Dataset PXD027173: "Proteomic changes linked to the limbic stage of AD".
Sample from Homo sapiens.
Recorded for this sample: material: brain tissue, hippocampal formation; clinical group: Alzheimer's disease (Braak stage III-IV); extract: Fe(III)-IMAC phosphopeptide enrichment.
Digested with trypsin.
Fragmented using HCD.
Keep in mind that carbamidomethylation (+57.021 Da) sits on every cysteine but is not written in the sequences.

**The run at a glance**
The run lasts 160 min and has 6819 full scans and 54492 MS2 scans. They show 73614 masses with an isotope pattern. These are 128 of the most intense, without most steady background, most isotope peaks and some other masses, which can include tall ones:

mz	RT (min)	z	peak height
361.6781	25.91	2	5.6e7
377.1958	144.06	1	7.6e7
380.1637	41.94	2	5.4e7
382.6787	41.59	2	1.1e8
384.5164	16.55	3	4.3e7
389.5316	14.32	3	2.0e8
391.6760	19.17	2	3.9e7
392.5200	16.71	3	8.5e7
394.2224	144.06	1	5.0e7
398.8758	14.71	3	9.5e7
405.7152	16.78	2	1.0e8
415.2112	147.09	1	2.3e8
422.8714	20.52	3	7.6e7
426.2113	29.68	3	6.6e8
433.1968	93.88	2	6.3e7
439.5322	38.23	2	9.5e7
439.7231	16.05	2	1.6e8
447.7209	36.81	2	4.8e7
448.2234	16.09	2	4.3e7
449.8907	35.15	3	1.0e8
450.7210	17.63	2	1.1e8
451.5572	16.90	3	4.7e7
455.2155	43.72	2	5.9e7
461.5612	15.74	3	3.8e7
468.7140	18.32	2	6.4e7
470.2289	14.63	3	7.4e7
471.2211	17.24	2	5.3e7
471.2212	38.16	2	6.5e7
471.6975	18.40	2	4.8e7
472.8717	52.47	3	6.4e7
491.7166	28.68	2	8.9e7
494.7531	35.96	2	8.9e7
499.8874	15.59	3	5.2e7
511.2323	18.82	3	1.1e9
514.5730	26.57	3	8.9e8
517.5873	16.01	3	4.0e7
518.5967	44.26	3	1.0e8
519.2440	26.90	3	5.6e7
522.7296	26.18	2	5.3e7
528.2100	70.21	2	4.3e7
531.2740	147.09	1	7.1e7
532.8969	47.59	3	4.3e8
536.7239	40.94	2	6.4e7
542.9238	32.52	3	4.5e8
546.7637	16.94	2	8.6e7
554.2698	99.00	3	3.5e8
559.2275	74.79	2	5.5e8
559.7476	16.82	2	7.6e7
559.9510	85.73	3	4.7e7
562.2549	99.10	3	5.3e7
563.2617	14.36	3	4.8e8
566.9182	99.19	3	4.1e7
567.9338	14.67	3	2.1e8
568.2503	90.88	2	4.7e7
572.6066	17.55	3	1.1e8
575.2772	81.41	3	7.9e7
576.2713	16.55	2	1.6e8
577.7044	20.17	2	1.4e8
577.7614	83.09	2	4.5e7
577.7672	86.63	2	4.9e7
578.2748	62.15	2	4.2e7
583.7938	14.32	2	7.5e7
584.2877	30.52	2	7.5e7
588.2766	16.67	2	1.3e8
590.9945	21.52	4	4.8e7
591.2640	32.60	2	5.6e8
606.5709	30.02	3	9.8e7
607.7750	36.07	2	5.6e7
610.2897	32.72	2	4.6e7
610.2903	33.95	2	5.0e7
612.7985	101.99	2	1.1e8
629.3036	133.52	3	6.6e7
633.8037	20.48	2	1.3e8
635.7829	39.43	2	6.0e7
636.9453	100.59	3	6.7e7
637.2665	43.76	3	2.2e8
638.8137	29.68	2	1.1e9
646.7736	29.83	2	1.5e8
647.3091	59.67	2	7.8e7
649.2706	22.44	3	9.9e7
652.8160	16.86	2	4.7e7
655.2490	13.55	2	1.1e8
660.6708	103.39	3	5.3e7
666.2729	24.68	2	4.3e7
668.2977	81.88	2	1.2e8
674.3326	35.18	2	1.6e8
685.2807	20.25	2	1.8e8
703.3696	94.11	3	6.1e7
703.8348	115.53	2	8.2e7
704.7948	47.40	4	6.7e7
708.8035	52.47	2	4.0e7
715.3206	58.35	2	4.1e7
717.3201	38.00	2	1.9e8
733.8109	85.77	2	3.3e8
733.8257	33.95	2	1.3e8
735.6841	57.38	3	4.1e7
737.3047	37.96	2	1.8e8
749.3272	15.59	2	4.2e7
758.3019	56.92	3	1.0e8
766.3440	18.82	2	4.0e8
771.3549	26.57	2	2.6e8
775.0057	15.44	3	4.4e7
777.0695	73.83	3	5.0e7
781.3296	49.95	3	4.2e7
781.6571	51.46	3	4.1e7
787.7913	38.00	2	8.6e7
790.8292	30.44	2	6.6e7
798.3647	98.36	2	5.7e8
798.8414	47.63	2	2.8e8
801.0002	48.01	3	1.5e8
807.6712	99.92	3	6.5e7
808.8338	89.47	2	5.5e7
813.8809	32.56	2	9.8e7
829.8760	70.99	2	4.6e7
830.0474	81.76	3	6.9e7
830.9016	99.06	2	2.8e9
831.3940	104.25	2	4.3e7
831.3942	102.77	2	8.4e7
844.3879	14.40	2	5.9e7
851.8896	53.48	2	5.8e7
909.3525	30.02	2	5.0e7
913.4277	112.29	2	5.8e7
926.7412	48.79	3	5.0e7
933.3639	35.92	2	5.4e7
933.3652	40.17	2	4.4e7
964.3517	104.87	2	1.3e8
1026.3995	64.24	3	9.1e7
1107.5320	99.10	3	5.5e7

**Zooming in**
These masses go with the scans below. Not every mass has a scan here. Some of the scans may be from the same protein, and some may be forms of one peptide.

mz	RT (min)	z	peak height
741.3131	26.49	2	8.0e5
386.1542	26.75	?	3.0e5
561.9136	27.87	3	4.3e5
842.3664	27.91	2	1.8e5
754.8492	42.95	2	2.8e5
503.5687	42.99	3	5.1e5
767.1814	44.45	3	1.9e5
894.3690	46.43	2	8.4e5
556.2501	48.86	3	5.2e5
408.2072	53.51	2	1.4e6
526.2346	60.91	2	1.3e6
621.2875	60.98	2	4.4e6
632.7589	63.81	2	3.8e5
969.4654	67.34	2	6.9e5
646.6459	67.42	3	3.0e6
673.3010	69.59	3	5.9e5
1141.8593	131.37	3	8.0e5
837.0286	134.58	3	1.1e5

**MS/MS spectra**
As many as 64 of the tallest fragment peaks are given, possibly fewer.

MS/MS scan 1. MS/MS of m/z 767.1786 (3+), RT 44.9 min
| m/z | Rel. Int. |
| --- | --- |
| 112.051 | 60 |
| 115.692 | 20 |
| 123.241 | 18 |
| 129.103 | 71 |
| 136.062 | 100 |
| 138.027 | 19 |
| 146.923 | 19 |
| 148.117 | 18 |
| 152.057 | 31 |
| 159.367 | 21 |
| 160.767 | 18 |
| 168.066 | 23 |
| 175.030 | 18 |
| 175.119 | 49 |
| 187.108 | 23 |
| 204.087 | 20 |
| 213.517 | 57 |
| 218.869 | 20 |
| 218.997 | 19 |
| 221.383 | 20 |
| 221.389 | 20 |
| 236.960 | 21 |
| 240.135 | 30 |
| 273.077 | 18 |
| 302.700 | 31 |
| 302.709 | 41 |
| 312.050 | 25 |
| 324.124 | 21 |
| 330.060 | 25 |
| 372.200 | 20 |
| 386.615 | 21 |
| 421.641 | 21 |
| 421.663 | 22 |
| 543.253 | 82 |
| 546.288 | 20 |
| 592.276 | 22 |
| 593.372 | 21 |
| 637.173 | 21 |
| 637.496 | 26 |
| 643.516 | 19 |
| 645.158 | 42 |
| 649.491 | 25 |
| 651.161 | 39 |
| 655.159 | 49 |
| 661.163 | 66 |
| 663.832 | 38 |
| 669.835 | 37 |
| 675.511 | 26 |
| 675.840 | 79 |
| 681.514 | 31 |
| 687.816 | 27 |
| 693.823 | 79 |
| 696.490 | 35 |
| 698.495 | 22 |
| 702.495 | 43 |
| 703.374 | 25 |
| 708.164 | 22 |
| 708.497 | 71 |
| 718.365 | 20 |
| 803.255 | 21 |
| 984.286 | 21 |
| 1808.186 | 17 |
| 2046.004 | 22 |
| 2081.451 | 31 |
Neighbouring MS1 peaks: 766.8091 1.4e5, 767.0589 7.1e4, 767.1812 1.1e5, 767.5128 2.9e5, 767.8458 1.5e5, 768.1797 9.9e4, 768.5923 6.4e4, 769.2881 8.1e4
Putative peptide: unknown

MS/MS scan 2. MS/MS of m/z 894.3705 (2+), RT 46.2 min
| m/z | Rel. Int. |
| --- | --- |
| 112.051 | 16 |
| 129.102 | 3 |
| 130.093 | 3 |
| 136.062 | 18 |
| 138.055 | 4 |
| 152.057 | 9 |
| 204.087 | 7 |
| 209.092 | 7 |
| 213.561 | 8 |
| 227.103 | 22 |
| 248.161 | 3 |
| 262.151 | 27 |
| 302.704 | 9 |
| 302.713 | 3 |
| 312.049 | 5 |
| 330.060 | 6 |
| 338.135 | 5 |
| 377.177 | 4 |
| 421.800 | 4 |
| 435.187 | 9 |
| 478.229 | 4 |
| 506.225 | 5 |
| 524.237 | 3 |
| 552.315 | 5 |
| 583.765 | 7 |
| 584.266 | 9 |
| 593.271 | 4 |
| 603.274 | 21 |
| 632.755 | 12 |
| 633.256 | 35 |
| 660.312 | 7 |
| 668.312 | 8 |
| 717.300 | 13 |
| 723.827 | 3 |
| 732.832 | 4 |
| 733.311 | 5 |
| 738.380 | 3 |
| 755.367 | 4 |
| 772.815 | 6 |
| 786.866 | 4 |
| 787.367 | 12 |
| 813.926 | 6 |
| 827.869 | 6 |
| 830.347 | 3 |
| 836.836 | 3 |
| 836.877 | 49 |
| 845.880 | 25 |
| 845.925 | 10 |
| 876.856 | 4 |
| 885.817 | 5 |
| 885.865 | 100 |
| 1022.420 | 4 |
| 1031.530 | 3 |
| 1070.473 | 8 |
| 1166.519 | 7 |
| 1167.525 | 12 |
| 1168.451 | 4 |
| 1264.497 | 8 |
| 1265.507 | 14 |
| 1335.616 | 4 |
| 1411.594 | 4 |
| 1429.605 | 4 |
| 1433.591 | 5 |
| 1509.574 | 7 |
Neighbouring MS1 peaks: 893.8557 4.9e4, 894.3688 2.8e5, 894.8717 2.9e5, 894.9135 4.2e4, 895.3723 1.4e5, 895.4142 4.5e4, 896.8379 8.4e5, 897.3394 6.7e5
Putative peptide: EPEPAPPYHS(+79.97)PEDSR
Reliability: 0.90
Also possible: -
Peak labels: y2 at 262.151; b2 at 227.103; y5 at 603.274; y10++ at 632.755; b4-H2O at 435.187; y10-H3PO4++ 13C at 584.266; y10 at 1264.497; y10-H3PO4 at 1166.519; y10-H3PO4++ at 583.765; b2-H2O at 209.092; y13-NH3++ at 772.815; y4 at 506.225; b3-H2O at 338.135; y3 at 377.177; b5 at 524.237

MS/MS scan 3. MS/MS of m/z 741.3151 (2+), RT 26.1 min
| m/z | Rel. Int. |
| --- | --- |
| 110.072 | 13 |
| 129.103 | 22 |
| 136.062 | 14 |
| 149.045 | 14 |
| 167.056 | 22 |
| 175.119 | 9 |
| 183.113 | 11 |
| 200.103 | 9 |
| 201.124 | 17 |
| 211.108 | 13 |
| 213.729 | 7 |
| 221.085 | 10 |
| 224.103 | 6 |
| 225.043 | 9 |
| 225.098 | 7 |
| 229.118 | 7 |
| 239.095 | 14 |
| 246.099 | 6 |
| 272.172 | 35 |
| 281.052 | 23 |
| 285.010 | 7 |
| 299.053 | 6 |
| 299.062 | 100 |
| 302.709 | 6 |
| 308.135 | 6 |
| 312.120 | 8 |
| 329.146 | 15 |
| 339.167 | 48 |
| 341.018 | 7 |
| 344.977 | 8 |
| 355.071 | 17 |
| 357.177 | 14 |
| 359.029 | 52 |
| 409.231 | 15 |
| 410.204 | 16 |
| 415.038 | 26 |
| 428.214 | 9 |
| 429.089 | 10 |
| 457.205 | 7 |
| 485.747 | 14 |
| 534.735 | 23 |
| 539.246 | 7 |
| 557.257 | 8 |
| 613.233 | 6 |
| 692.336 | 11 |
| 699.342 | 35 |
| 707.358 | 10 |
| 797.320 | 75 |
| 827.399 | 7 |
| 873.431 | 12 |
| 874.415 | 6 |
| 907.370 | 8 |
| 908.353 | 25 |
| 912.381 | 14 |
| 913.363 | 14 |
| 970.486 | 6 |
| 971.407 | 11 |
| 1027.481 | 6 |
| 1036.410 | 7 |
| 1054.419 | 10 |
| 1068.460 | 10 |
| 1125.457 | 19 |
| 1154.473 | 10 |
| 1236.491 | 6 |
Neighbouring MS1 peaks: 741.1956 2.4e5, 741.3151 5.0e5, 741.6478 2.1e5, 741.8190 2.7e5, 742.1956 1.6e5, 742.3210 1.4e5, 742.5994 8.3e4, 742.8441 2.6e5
Putative peptide: EVQAEQPSSSS(+79.97)PR
Reliability: 0.85
Also possible: EVQAEQPSSS(+79.97)SPR [0.15]
Same sequence; the site is what is uncertain.
Peak labels, assuming the first: y7 at 797.320; b3-H2O at 339.167; y7-H3PO4 at 699.342; y2 at 272.172; y8-NH3 at 908.353; y10 at 1125.457; a2 at 201.124; b4-H2O at 410.204; internal-QAE at 329.146; b3 at 357.177; b2-H2O at 211.108; y9 at 1054.419; y1 at 175.119; b4 at 428.214; b5 at 557.257; y8-H2O at 907.370; b5-H2O at 539.246; y9-H2O at 1036.410; internal-QAEQ at 457.205; y8-H3PO4 at 827.399; b2 at 229.118; y5 at 613.233; y10-H3PO4 at 1027.481; y11-NH3 at 1236.491

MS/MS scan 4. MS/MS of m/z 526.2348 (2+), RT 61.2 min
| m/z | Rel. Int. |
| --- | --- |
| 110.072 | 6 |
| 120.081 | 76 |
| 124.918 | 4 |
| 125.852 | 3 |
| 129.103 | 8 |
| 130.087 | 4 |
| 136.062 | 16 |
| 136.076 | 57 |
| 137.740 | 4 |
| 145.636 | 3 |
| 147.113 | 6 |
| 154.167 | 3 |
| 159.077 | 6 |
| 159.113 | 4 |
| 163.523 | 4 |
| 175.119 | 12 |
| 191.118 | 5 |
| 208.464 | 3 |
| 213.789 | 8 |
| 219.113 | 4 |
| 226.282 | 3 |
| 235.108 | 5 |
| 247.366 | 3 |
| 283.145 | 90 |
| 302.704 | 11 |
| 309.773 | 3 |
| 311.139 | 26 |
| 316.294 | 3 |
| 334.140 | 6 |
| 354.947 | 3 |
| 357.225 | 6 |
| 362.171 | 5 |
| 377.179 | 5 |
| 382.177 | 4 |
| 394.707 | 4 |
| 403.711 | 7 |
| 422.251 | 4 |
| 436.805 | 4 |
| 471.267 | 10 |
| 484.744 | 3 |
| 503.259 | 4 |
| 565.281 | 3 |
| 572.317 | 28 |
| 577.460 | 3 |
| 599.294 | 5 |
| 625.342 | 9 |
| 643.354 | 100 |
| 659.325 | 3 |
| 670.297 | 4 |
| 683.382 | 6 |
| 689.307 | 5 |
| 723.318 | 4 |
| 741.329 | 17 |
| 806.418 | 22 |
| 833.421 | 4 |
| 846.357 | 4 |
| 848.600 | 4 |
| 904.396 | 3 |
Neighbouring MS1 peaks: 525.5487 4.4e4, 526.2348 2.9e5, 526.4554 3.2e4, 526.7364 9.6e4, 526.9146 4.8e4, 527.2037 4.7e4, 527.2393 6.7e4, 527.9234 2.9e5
Putative peptide: FYATNLS(+79.97)R
Reliability: 0.95
Also possible: -
Peak labels: y6-H3PO4 at 643.354; a2 at 283.145; imm(F) at 120.081; imm(Y) at 136.076; y5-H3PO4 at 572.317; b2 at 311.139; y7-H3PO4 at 806.418; y6 at 741.329; y1 at 175.119; y4-H3PO4 at 471.267; y7-H3PO4++ at 403.711; y3-H3PO4 at 357.225; internal-YA at 235.108; b3 at 382.177; y5 at 670.297; y6-H2O at 723.318; y7 at 904.396

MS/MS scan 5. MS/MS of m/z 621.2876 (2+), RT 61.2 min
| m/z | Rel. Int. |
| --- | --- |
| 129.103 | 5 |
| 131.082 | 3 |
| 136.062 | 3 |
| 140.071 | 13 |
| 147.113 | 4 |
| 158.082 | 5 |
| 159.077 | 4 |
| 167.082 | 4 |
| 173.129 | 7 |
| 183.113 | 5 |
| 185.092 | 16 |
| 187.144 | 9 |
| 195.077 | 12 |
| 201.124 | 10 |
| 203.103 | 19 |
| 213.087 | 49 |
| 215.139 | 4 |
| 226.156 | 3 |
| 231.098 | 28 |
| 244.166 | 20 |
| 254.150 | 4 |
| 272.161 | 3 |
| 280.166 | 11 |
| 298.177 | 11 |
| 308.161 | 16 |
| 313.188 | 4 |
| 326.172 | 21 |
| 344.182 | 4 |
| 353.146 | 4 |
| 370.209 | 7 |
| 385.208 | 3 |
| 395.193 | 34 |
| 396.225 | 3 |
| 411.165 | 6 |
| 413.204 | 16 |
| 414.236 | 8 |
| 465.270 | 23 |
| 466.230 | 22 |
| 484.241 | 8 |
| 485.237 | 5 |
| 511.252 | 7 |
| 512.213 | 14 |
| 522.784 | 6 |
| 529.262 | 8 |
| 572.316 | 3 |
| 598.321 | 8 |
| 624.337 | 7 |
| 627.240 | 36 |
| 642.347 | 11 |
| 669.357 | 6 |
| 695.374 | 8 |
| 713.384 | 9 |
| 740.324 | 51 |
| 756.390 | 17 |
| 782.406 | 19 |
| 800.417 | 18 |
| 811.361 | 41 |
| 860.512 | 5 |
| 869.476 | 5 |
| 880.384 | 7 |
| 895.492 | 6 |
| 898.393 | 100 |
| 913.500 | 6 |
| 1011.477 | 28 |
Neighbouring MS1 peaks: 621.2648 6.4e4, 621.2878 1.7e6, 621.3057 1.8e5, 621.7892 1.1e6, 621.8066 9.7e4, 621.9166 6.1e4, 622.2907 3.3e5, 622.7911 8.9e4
Putative peptide: ETISAIDTS(+79.97)PK
Reliability: 0.99
Also possible: -
Peak labels: y8 at 898.393; y6 at 740.324; b2-H2O at 213.087; y7 at 811.361; y5 at 627.240; b2 at 231.098; y9 at 1011.477; b3-H2O at 326.172; y2 at 244.166; a2 at 203.103; y8-H3PO4 at 800.417; b4-H2O at 413.204; y4 at 512.213; y6-H3PO4 at 642.347; internal-IS at 201.124; internal-TI-CO at 187.144; y7-H3PO4 at 713.384; y4-H3PO4 at 414.236; y5-H3PO4 at 529.262; b5-H2O at 484.241; internal-IS-CO at 173.129; y8-H2O at 880.384; y9-H3PO4 at 913.500; y3 at 411.165; y1-H2O at 129.103; internal-IS-H2O at 183.113; internal-SA at 159.077; internal-TI at 215.139; y3-H3PO4 at 313.188; y1 at 147.113; b3 at 344.182; internal-ISA-H2O at 254.150; internal-SA-CO at 131.082; internal-ISA at 272.161; y2-H2O at 226.156

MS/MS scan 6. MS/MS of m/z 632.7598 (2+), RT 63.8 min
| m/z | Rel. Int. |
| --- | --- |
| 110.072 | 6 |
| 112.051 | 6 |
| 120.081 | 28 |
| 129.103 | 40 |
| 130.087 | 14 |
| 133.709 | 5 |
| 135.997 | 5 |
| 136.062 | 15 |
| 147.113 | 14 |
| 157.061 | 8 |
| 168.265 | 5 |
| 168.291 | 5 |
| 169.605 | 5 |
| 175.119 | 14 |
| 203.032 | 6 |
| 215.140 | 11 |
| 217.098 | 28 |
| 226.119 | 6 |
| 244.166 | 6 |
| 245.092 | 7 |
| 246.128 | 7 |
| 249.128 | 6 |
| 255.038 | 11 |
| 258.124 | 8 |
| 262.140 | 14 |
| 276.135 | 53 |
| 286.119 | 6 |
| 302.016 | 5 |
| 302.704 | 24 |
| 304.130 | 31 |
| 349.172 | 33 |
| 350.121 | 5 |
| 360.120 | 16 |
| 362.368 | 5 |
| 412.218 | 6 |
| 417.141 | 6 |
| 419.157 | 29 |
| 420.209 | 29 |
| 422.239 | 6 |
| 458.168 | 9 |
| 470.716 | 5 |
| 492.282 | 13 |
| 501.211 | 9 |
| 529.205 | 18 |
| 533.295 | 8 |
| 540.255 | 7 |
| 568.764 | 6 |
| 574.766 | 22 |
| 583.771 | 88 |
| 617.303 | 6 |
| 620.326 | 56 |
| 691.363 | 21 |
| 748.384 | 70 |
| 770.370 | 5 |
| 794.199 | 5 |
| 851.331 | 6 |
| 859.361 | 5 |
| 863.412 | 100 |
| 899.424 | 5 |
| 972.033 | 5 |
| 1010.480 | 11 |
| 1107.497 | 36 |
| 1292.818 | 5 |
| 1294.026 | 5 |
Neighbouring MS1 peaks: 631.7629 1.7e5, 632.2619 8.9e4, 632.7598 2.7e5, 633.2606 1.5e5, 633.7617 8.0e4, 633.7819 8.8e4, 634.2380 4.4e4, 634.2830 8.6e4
Putative peptide: SS(+79.97)FDGASLASDK
Reliability: 0.85
Also possible: S(+79.97)SFDGASLASDK [0.15]
Same sequence; the site is what is uncertain.
Peak labels, assuming the first: y9 at 863.412; parent-H3PO4++ at 583.771; y8 at 748.384; y6 at 620.326; y1-H2O at 129.103; y3 at 349.172; b3-H3PO4 at 304.130; b4-H3PO4 at 419.157; y4 at 420.209; imm(F) at 120.081; y7 at 691.363; y1 at 147.113; y1-NH3 at 130.087; y2 at 262.140; y10 at 1010.480; b2 at 255.038; y5 at 533.295; b2-H3PO4 at 157.061; y11-H3PO4++ at 540.255

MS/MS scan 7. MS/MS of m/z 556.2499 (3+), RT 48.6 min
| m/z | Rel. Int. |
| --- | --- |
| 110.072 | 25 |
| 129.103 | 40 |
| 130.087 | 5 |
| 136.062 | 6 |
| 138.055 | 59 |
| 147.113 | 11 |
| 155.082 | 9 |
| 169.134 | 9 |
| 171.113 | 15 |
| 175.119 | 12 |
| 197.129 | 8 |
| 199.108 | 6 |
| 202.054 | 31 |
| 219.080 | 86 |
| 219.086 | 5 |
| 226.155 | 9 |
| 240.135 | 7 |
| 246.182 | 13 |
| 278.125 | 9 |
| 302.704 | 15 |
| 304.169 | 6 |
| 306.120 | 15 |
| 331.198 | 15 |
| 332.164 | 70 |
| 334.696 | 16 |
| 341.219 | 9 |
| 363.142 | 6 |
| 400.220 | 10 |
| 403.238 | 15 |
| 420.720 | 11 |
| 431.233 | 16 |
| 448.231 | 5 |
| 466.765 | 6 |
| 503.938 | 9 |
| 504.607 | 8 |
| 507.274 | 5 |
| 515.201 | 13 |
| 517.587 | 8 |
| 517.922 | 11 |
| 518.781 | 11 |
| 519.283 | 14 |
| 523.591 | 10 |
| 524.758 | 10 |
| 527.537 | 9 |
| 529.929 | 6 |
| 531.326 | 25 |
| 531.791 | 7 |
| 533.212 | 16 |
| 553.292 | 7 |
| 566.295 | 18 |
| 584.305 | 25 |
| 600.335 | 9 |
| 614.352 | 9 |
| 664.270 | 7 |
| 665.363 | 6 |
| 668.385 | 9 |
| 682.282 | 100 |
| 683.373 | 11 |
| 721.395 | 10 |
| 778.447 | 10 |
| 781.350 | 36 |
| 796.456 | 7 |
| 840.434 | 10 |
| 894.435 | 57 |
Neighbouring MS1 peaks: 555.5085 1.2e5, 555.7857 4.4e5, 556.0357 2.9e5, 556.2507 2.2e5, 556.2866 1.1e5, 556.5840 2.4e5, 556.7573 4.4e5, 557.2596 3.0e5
Putative peptide: (-17.03)-QGHGTS(+79.97)PVGDHGSLVR
Reliability: 0.95
Also possible: -
Peak labels: imm(H) at 110.072; y5 at 531.326; y6++ at 334.696; b6-H3PO4 at 533.212; b3 at 306.120; y10++ 13C at 519.283; y1 at 175.119; y10++ at 518.781; y8++ at 420.720; y8 at 840.434; parent-H3PO4+++ at 523.591; y6 at 668.385; a3 at 278.125; y11-H3PO4++ at 553.292; b4 at 363.142

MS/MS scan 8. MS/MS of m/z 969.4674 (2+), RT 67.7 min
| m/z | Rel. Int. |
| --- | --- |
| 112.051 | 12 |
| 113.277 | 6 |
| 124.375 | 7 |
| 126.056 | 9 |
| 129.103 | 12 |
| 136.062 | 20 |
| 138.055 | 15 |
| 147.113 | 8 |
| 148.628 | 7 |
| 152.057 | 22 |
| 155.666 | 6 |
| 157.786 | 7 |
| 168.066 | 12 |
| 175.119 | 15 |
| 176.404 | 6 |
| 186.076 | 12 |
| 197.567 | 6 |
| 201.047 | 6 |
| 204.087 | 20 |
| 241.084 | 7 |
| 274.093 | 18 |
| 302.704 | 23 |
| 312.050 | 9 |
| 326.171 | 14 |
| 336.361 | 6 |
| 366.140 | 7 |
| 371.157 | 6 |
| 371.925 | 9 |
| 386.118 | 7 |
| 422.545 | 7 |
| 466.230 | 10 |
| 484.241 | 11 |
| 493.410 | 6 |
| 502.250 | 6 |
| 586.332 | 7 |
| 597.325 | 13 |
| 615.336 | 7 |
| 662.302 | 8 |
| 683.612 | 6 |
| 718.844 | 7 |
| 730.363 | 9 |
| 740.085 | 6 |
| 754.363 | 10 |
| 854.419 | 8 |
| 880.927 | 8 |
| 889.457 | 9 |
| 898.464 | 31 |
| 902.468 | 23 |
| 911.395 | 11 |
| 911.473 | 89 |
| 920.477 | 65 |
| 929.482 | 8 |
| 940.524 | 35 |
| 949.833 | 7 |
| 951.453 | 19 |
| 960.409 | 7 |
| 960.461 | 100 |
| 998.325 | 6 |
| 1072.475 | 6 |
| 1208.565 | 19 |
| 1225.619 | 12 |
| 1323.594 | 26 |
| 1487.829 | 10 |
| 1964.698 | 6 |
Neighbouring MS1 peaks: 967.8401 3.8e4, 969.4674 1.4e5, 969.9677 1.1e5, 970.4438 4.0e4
Against scan 5, the neutral mass is about 696.36 Da heavier. Moved by the same mass: scan 5's y2 to 940.524 (y8 here), y4 to 1208.565 (y10 here), y5 to 1323.594 (y11 here).
Putative peptide: ETISAIDTS(+79.97)PKENTPVR
Reliability: 0.85
Also possible: ETISAIDT(+79.97)SPKENTPVR [0.10]
Same sequence; the site is what is uncertain.
Peak labels, assuming the first: parent-H2O++ at 960.461; parent-H3PO4++ at 920.477; y8 at 940.524; y11 at 1323.594; y10 at 1208.565; y1 at 175.119; b3-H2O at 326.171; b6-H2O at 597.325; y11-H3PO4 at 1225.619; b5-H2O at 484.241; y13++ at 754.363; b7 at 730.363; y15++ at 854.419; y11++ at 662.302; y5 at 586.332; b6 at 615.336; y12++ at 718.844; b5 at 502.250

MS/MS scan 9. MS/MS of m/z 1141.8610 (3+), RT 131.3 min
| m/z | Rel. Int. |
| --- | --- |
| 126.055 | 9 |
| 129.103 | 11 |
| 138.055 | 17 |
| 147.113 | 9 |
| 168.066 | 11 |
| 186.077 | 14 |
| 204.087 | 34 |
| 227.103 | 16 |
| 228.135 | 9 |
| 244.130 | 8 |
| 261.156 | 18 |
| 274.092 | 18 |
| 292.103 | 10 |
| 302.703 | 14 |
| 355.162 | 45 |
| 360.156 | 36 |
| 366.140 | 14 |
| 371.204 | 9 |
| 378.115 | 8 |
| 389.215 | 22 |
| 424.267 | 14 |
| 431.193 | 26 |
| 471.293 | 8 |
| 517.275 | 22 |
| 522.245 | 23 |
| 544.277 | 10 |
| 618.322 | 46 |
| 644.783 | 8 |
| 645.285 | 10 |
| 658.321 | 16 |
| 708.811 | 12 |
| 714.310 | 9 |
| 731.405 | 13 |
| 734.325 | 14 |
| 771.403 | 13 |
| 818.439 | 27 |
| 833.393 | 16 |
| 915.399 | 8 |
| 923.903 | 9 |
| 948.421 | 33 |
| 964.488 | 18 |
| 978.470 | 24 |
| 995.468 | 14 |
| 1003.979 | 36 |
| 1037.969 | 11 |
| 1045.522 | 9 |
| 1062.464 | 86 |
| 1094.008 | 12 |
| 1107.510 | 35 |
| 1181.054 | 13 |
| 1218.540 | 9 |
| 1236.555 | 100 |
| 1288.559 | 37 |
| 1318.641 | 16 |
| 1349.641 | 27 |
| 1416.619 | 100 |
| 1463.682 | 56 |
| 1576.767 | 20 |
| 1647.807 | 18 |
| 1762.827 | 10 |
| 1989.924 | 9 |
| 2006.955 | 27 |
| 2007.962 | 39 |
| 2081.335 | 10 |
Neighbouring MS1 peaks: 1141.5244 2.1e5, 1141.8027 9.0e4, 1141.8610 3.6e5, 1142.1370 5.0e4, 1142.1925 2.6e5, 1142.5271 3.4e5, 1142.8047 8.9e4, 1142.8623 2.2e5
Putative peptide: not identified

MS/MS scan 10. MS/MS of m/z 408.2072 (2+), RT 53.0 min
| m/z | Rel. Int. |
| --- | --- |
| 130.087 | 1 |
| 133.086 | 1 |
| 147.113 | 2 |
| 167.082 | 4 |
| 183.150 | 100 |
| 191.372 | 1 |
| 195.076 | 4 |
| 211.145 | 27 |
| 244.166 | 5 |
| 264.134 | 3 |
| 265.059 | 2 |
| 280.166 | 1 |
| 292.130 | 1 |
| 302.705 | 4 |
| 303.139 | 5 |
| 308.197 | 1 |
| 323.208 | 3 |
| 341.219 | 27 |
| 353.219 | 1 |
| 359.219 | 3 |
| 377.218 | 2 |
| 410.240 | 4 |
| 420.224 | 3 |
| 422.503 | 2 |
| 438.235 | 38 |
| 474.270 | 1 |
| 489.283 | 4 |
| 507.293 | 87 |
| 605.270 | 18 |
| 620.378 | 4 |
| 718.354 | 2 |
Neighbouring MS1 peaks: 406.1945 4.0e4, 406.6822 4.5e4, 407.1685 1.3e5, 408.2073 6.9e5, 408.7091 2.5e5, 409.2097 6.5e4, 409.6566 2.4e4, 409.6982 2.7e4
Putative peptide: PLPS(+79.97)PPK
Reliability: 0.99
Also possible: -
Peak labels: a2 at 183.150; y5-H3PO4 at 507.293; y3 at 341.219; b2 at 211.145; y5 at 605.270; y2 at 244.166; y5++ at 303.139; y6-H3PO4 at 620.378; y4-H3PO4 at 410.240; parent-H3PO4++ at 359.219; y3-H2O at 323.208; y6 at 718.354; b4-H3PO4 at 377.218; y1 at 147.113; internal-PS(+79.97) at 265.059; b5-H3PO4 at 474.270; y1-NH3 at 130.087; b3 at 308.197

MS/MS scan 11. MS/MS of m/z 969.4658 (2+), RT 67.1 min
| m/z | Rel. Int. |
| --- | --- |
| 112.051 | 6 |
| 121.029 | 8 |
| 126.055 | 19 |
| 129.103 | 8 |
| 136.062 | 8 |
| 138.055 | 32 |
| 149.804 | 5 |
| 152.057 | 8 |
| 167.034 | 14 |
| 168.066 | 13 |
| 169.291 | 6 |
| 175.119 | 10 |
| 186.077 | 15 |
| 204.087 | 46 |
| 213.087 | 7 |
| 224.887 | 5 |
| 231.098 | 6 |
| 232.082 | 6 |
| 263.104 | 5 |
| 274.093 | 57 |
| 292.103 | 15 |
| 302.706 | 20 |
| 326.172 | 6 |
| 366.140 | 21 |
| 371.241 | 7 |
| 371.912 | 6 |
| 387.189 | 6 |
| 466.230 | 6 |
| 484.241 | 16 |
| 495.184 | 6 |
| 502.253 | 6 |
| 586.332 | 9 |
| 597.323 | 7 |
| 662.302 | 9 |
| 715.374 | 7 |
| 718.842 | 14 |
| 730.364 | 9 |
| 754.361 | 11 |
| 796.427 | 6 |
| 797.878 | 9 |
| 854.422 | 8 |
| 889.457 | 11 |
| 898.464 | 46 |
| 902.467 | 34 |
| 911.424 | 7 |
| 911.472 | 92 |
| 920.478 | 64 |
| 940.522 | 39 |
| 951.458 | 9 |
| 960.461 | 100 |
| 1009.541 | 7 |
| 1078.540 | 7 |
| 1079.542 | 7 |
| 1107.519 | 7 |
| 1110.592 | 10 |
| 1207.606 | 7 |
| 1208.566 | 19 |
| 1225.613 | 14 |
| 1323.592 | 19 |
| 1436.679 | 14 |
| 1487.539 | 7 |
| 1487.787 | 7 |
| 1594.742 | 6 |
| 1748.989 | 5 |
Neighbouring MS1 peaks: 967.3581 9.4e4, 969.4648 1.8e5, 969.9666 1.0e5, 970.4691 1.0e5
The same precursor as scan 8. Shared peaks include scan 8's y5, y8, y10, y11, y11++, y12++, y13++ and y15++.
Putative peptide: ETISAIDTS(+79.97)PKENTPVR
Reliability: 0.99
Also possible: -
Peak labels: parent-H2O++ at 960.461; parent-H3PO4++ at 920.478; y8 at 940.522; y10 at 1208.566; y11 at 1323.592; b5-H2O at 484.241; y12++ at 718.842; y11-H3PO4 at 1225.613; y12 at 1436.679; y13++ at 754.361; y1 at 175.119; y10-H3PO4 at 1110.592; y5 at 586.332; y14++ at 797.878; y11++ at 662.302; b7 at 730.364; y15++ at 854.422; b6-H2O at 597.323; y9-H3PO4 at 1009.541; y3 at 371.241; y6 at 715.374; y9 at 1107.519; b2-H2O at 213.087; b3-H2O at 326.172; internal-SAID at 387.189; y14 at 1594.742; b2 at 231.098; b5 at 502.253

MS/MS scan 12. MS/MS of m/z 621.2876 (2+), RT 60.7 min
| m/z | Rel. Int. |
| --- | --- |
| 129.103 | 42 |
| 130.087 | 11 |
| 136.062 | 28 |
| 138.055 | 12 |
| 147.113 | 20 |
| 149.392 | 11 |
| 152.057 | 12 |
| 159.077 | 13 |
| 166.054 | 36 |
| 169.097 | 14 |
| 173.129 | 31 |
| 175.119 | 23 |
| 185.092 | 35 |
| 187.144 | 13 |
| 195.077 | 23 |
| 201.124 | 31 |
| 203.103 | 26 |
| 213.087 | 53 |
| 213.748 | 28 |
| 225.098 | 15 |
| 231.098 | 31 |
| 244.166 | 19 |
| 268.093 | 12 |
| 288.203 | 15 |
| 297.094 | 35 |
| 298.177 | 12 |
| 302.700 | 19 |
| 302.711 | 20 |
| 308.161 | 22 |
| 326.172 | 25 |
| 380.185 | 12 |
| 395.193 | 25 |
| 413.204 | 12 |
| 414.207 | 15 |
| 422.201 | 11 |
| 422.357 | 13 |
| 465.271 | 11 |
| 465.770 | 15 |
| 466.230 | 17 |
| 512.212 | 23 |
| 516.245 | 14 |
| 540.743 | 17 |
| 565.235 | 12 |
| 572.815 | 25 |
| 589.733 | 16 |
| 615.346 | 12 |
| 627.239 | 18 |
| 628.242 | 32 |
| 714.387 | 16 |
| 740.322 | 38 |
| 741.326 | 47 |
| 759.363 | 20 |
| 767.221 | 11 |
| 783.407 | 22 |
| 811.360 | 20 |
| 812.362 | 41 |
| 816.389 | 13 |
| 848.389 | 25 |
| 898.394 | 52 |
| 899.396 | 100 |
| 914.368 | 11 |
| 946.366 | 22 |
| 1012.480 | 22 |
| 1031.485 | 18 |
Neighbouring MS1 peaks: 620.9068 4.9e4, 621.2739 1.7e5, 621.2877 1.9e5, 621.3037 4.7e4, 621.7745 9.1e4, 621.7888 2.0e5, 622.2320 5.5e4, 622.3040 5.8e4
The same precursor as scan 5. Recurring here: that scan's b2, y1, y2, y4, y5, y6, y7 and y8.
Putative peptide: ETISAIDTS(+79.97)PK
Reliability: 0.75
Also possible: ETISAIDT(+79.97)SPK [0.20]
Same sequence; the site is what is uncertain.
Peak labels, assuming the first: b2-H2O at 213.087; y8 at 898.394; y1-H2O at 129.103; y6 at 740.322; b2 at 231.098; a2 at 203.103; b3-H2O at 326.172; y4 at 512.212; y7 at 811.360; y1 at 147.113; y2 at 244.166; y5 at 627.239; b4-H2O at 413.204; y1-NH3 at 130.087

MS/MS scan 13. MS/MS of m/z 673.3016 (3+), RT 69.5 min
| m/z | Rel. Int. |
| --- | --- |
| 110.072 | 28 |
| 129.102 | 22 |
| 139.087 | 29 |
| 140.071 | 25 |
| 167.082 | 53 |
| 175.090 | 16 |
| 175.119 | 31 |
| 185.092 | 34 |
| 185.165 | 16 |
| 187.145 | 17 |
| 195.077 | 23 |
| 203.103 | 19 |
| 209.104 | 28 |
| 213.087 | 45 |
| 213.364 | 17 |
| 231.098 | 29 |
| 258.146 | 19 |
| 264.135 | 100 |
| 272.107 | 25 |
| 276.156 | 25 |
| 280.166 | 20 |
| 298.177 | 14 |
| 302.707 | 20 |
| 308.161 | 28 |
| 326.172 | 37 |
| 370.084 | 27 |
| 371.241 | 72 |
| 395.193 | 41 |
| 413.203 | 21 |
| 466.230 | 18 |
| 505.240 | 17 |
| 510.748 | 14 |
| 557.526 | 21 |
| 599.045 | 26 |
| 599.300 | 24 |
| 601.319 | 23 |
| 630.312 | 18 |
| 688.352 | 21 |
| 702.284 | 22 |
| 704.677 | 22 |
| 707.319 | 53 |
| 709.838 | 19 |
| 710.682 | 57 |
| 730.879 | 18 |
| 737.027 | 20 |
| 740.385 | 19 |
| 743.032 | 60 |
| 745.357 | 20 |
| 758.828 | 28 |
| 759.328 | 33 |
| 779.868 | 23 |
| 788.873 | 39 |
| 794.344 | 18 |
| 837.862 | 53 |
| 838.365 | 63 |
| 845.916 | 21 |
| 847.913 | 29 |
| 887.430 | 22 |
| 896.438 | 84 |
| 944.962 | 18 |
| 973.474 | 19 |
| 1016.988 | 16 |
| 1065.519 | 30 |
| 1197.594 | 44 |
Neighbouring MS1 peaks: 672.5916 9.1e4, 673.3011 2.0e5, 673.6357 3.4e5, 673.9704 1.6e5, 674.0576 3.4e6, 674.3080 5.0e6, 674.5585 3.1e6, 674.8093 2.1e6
Against scan 8, the neutral mass is about 79.96 Da heavier. Shared peaks include scan 8's y1. Shifted by that mass, divided by the ion's charge: that scan's y11++ to 702.284, y12++ to 758.828, y13++ to 794.344.
Putative peptide: ETISAIDTS(+79.97)PKENT(+79.97)PVR
Reliability: 0.80
Also possible: ETISAIDT(+79.97)SPKENT(+79.97)PVR [0.15]
Same sequence; the site is what is uncertain.
Peak labels, assuming the first: y3 at 371.241; y14++ 13C at 838.365; y14++ at 837.862; b2-H2O at 213.087; y14-H3PO4++ at 788.873; b3-H2O at 326.172; y12++ 13C at 759.328; y1 at 175.119; b2 at 231.098; y12++ at 758.828; y11++ at 702.284; b4-H2O at 413.203; y13-H3PO4++ at 745.357; a2 at 203.103; y12-H3PO4++ at 709.838; y13++ at 794.344; y8++ at 510.748

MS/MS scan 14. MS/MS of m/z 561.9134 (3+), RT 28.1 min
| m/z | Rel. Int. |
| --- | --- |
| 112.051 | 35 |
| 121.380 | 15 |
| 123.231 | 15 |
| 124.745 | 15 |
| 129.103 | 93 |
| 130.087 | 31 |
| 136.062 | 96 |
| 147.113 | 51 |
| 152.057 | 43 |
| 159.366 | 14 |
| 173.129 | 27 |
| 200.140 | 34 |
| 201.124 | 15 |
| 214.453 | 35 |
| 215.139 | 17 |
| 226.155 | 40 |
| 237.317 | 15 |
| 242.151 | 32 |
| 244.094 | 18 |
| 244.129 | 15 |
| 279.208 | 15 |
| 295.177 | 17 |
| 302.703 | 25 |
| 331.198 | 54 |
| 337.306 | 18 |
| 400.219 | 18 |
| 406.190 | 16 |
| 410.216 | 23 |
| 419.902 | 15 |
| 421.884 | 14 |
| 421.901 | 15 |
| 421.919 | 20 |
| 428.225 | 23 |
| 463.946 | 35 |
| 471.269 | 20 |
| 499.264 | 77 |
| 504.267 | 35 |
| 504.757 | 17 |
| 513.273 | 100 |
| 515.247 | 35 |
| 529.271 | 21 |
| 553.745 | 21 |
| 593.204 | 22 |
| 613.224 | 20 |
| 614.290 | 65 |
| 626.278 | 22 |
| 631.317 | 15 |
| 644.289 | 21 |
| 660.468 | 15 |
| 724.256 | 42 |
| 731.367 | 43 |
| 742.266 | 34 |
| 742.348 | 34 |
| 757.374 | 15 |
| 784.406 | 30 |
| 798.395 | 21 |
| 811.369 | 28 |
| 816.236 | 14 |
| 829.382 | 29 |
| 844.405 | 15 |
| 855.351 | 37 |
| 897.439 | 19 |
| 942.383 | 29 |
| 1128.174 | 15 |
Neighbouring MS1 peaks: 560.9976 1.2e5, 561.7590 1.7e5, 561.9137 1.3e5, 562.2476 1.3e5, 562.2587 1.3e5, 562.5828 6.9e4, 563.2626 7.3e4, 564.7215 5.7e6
Putative peptide: RSPSADQSLEDS(+79.97)PSK
Reliability: 0.98
Also possible: -
Peak labels: y1-H2O at 129.103; b5 at 499.264; b6 at 614.290; y3 at 331.198; y1 at 147.113; y6-H2O at 724.256; y7 at 855.351; y5-H3PO4 at 515.247; y6 at 742.266; b7 at 742.348; y1-NH3 at 130.087; y8 at 942.383; b8 at 829.382; b8-H2O at 811.369; b4 at 428.225; b4-H2O at 410.216; y6-H3PO4 at 644.289; y5 at 613.224; a5 at 471.269; y4-H3PO4 at 400.219; b8-H2O++ at 406.190; y8-H3PO4 at 844.405; y7-H3PO4 at 757.374

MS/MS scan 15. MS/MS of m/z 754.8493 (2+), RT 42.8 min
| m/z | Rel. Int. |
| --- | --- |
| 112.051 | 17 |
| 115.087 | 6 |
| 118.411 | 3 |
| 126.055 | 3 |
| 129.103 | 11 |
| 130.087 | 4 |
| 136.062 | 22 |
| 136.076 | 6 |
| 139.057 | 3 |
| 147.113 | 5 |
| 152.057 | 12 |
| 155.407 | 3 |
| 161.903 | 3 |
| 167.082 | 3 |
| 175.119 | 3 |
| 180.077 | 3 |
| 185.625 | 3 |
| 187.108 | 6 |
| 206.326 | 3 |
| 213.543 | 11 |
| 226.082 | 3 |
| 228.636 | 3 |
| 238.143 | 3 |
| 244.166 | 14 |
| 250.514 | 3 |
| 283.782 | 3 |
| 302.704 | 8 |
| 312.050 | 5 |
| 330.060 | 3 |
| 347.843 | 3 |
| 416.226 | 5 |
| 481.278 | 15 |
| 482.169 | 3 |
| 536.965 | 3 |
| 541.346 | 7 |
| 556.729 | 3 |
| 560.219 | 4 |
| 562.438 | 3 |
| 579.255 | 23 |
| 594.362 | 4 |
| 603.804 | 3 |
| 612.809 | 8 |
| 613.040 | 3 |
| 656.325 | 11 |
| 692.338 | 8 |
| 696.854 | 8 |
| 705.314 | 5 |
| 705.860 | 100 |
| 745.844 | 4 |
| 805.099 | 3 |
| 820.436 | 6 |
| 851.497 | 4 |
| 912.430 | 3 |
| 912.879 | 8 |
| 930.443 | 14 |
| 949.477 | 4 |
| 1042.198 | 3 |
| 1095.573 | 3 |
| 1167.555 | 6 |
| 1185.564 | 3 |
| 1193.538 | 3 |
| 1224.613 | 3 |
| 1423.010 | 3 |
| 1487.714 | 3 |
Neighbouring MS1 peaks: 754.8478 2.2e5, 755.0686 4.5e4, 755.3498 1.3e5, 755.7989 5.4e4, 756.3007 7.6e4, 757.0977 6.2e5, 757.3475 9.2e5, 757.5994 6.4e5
Putative peptide: VSEDEEKLPAS(+79.97)PK
Reliability: 0.99
Also possible: -
Peak labels: parent-H3PO4++ at 705.860; y5 at 579.255; y5-H3PO4 at 481.278; y2 at 244.166; b8 at 930.443; y12-H3PO4++ at 656.325; y1-H2O at 129.103; y11-H3PO4++ at 612.809; y6 at 692.338; b11-H3PO4 at 1167.555; b2 at 187.108; y7 at 820.436; y1 at 147.113; y12++ at 705.314; y8 at 949.477; y6-H3PO4 at 594.362; parent-H2O++ at 745.844; y1-NH3 at 130.087; y8-H3PO4 at 851.497; b5 at 560.219; y11-H3PO4 at 1224.613; y10 at 1193.538; b8-H2O at 912.430; y10-H3PO4 at 1095.573

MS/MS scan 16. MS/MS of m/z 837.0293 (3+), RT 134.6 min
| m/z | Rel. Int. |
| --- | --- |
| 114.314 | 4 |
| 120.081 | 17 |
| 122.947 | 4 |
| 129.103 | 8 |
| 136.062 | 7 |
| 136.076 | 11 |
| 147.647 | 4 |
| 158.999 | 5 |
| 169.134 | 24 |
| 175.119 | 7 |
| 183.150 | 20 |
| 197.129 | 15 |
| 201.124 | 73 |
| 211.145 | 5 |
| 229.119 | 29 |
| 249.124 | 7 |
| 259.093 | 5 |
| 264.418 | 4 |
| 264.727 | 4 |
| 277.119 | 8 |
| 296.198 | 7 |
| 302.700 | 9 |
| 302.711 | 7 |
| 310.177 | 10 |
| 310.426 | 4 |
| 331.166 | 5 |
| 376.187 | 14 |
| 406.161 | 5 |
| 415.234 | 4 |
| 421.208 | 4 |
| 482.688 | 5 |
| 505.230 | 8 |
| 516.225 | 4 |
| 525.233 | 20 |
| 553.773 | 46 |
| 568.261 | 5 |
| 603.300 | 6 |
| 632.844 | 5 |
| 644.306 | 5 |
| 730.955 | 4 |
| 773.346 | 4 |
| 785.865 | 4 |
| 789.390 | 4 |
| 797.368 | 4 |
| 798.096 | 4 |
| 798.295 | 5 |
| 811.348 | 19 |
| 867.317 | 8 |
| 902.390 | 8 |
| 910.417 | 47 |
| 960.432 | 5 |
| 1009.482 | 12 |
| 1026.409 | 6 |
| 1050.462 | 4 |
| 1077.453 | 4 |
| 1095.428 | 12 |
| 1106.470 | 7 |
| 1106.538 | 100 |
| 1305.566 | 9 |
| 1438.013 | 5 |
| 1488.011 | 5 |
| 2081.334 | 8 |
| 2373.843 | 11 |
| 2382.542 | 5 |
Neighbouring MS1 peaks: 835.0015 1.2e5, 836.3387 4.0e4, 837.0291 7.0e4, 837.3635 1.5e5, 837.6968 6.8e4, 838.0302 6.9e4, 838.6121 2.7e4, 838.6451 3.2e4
Putative peptide: DIFEEDNYS(+79.97)PIPVVNEEEYK
Reliability: 0.99
Also possible: -
Peak labels: y9 at 1106.538; a2 at 201.124; y7 at 910.417; y9++ at 553.773; b2 at 229.119; internal-PV-CO at 169.134; internal-PI-CO at 183.150; y6 at 811.348; imm(F) at 120.081; internal-PV at 197.129; b3 at 376.187; y8 at 1009.482; b9-H3PO4 at 1095.428; imm(Y) at 136.076; y2 at 310.177; b11-H3PO4 at 1305.566; y1-H2O at 129.103; internal-FE at 277.119; b4 at 505.230; internal-FE-CO at 249.124; internal-PVV at 296.198; b8 at 1026.409; internal-FEE at 406.161; internal-EE at 259.093; y4 at 568.261; internal-PI at 211.145; y3-H2O at 421.208

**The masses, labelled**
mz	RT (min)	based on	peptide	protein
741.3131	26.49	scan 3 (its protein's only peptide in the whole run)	EVQAEQPSSSS(+79.97)PR (site uncertain)	RBMX2 (rests on one peptide)
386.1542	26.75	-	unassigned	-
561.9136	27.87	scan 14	RSPSADQSLEDS(+79.97)PSK	KCNQ2
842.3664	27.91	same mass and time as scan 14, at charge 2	RSPSADQSLEDS(+79.97)PSK	KCNQ2
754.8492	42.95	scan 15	VSEDEEKLPAS(+79.97)PK	MICAL3
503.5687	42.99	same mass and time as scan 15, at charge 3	VSEDEEKLPAS(+79.97)PK	MICAL3
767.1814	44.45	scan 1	unassigned	-
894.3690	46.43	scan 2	EPEPAPPYHS(+79.97)PEDSR	KCNQ2
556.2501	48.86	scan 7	(-17.03)-QGHGTS(+79.97)PVGDHGSLVR	KCNQ2
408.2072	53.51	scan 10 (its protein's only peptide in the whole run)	PLPS(+79.97)PPK	BCAR1 (rests on one peptide)
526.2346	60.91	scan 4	FYATNLS(+79.97)R	KCNQ2
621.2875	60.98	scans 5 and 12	ETISAIDTS(+79.97)PK	SHISA6
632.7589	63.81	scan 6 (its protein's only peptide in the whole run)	SS(+79.97)FDGASLASDK (site uncertain)	GRAMD2B (rests on one peptide)
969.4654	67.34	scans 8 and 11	ETISAIDTS(+79.97)PKENTPVR	SHISA6
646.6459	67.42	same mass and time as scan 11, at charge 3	ETISAIDTS(+79.97)PKENTPVR	SHISA6
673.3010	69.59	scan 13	ETISAIDTS(+79.97)PKENT(+79.97)PVR (site uncertain)	SHISA6
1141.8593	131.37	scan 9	unassigned	-
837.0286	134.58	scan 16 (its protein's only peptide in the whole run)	DIFEEDNYS(+79.97)PIPVVNEEEYK	EXOC6 (rests on one peptide)

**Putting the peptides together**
- Scans 2, 4, 7 and 14: 4 peptides of Potassium voltage-gated channel subfamily KQT member 2 (KCNQ2, O43526). These scans cover residues 346-353, 465-479, 663-677 and 726-741 of its 872 residues.
- Scans 5, 8, 11, 12 and 13: 2 peptides of Protein shisa-6 (SHISA6, Q6ZSJ9). These scans cover residues 233-249 of its 500 residues.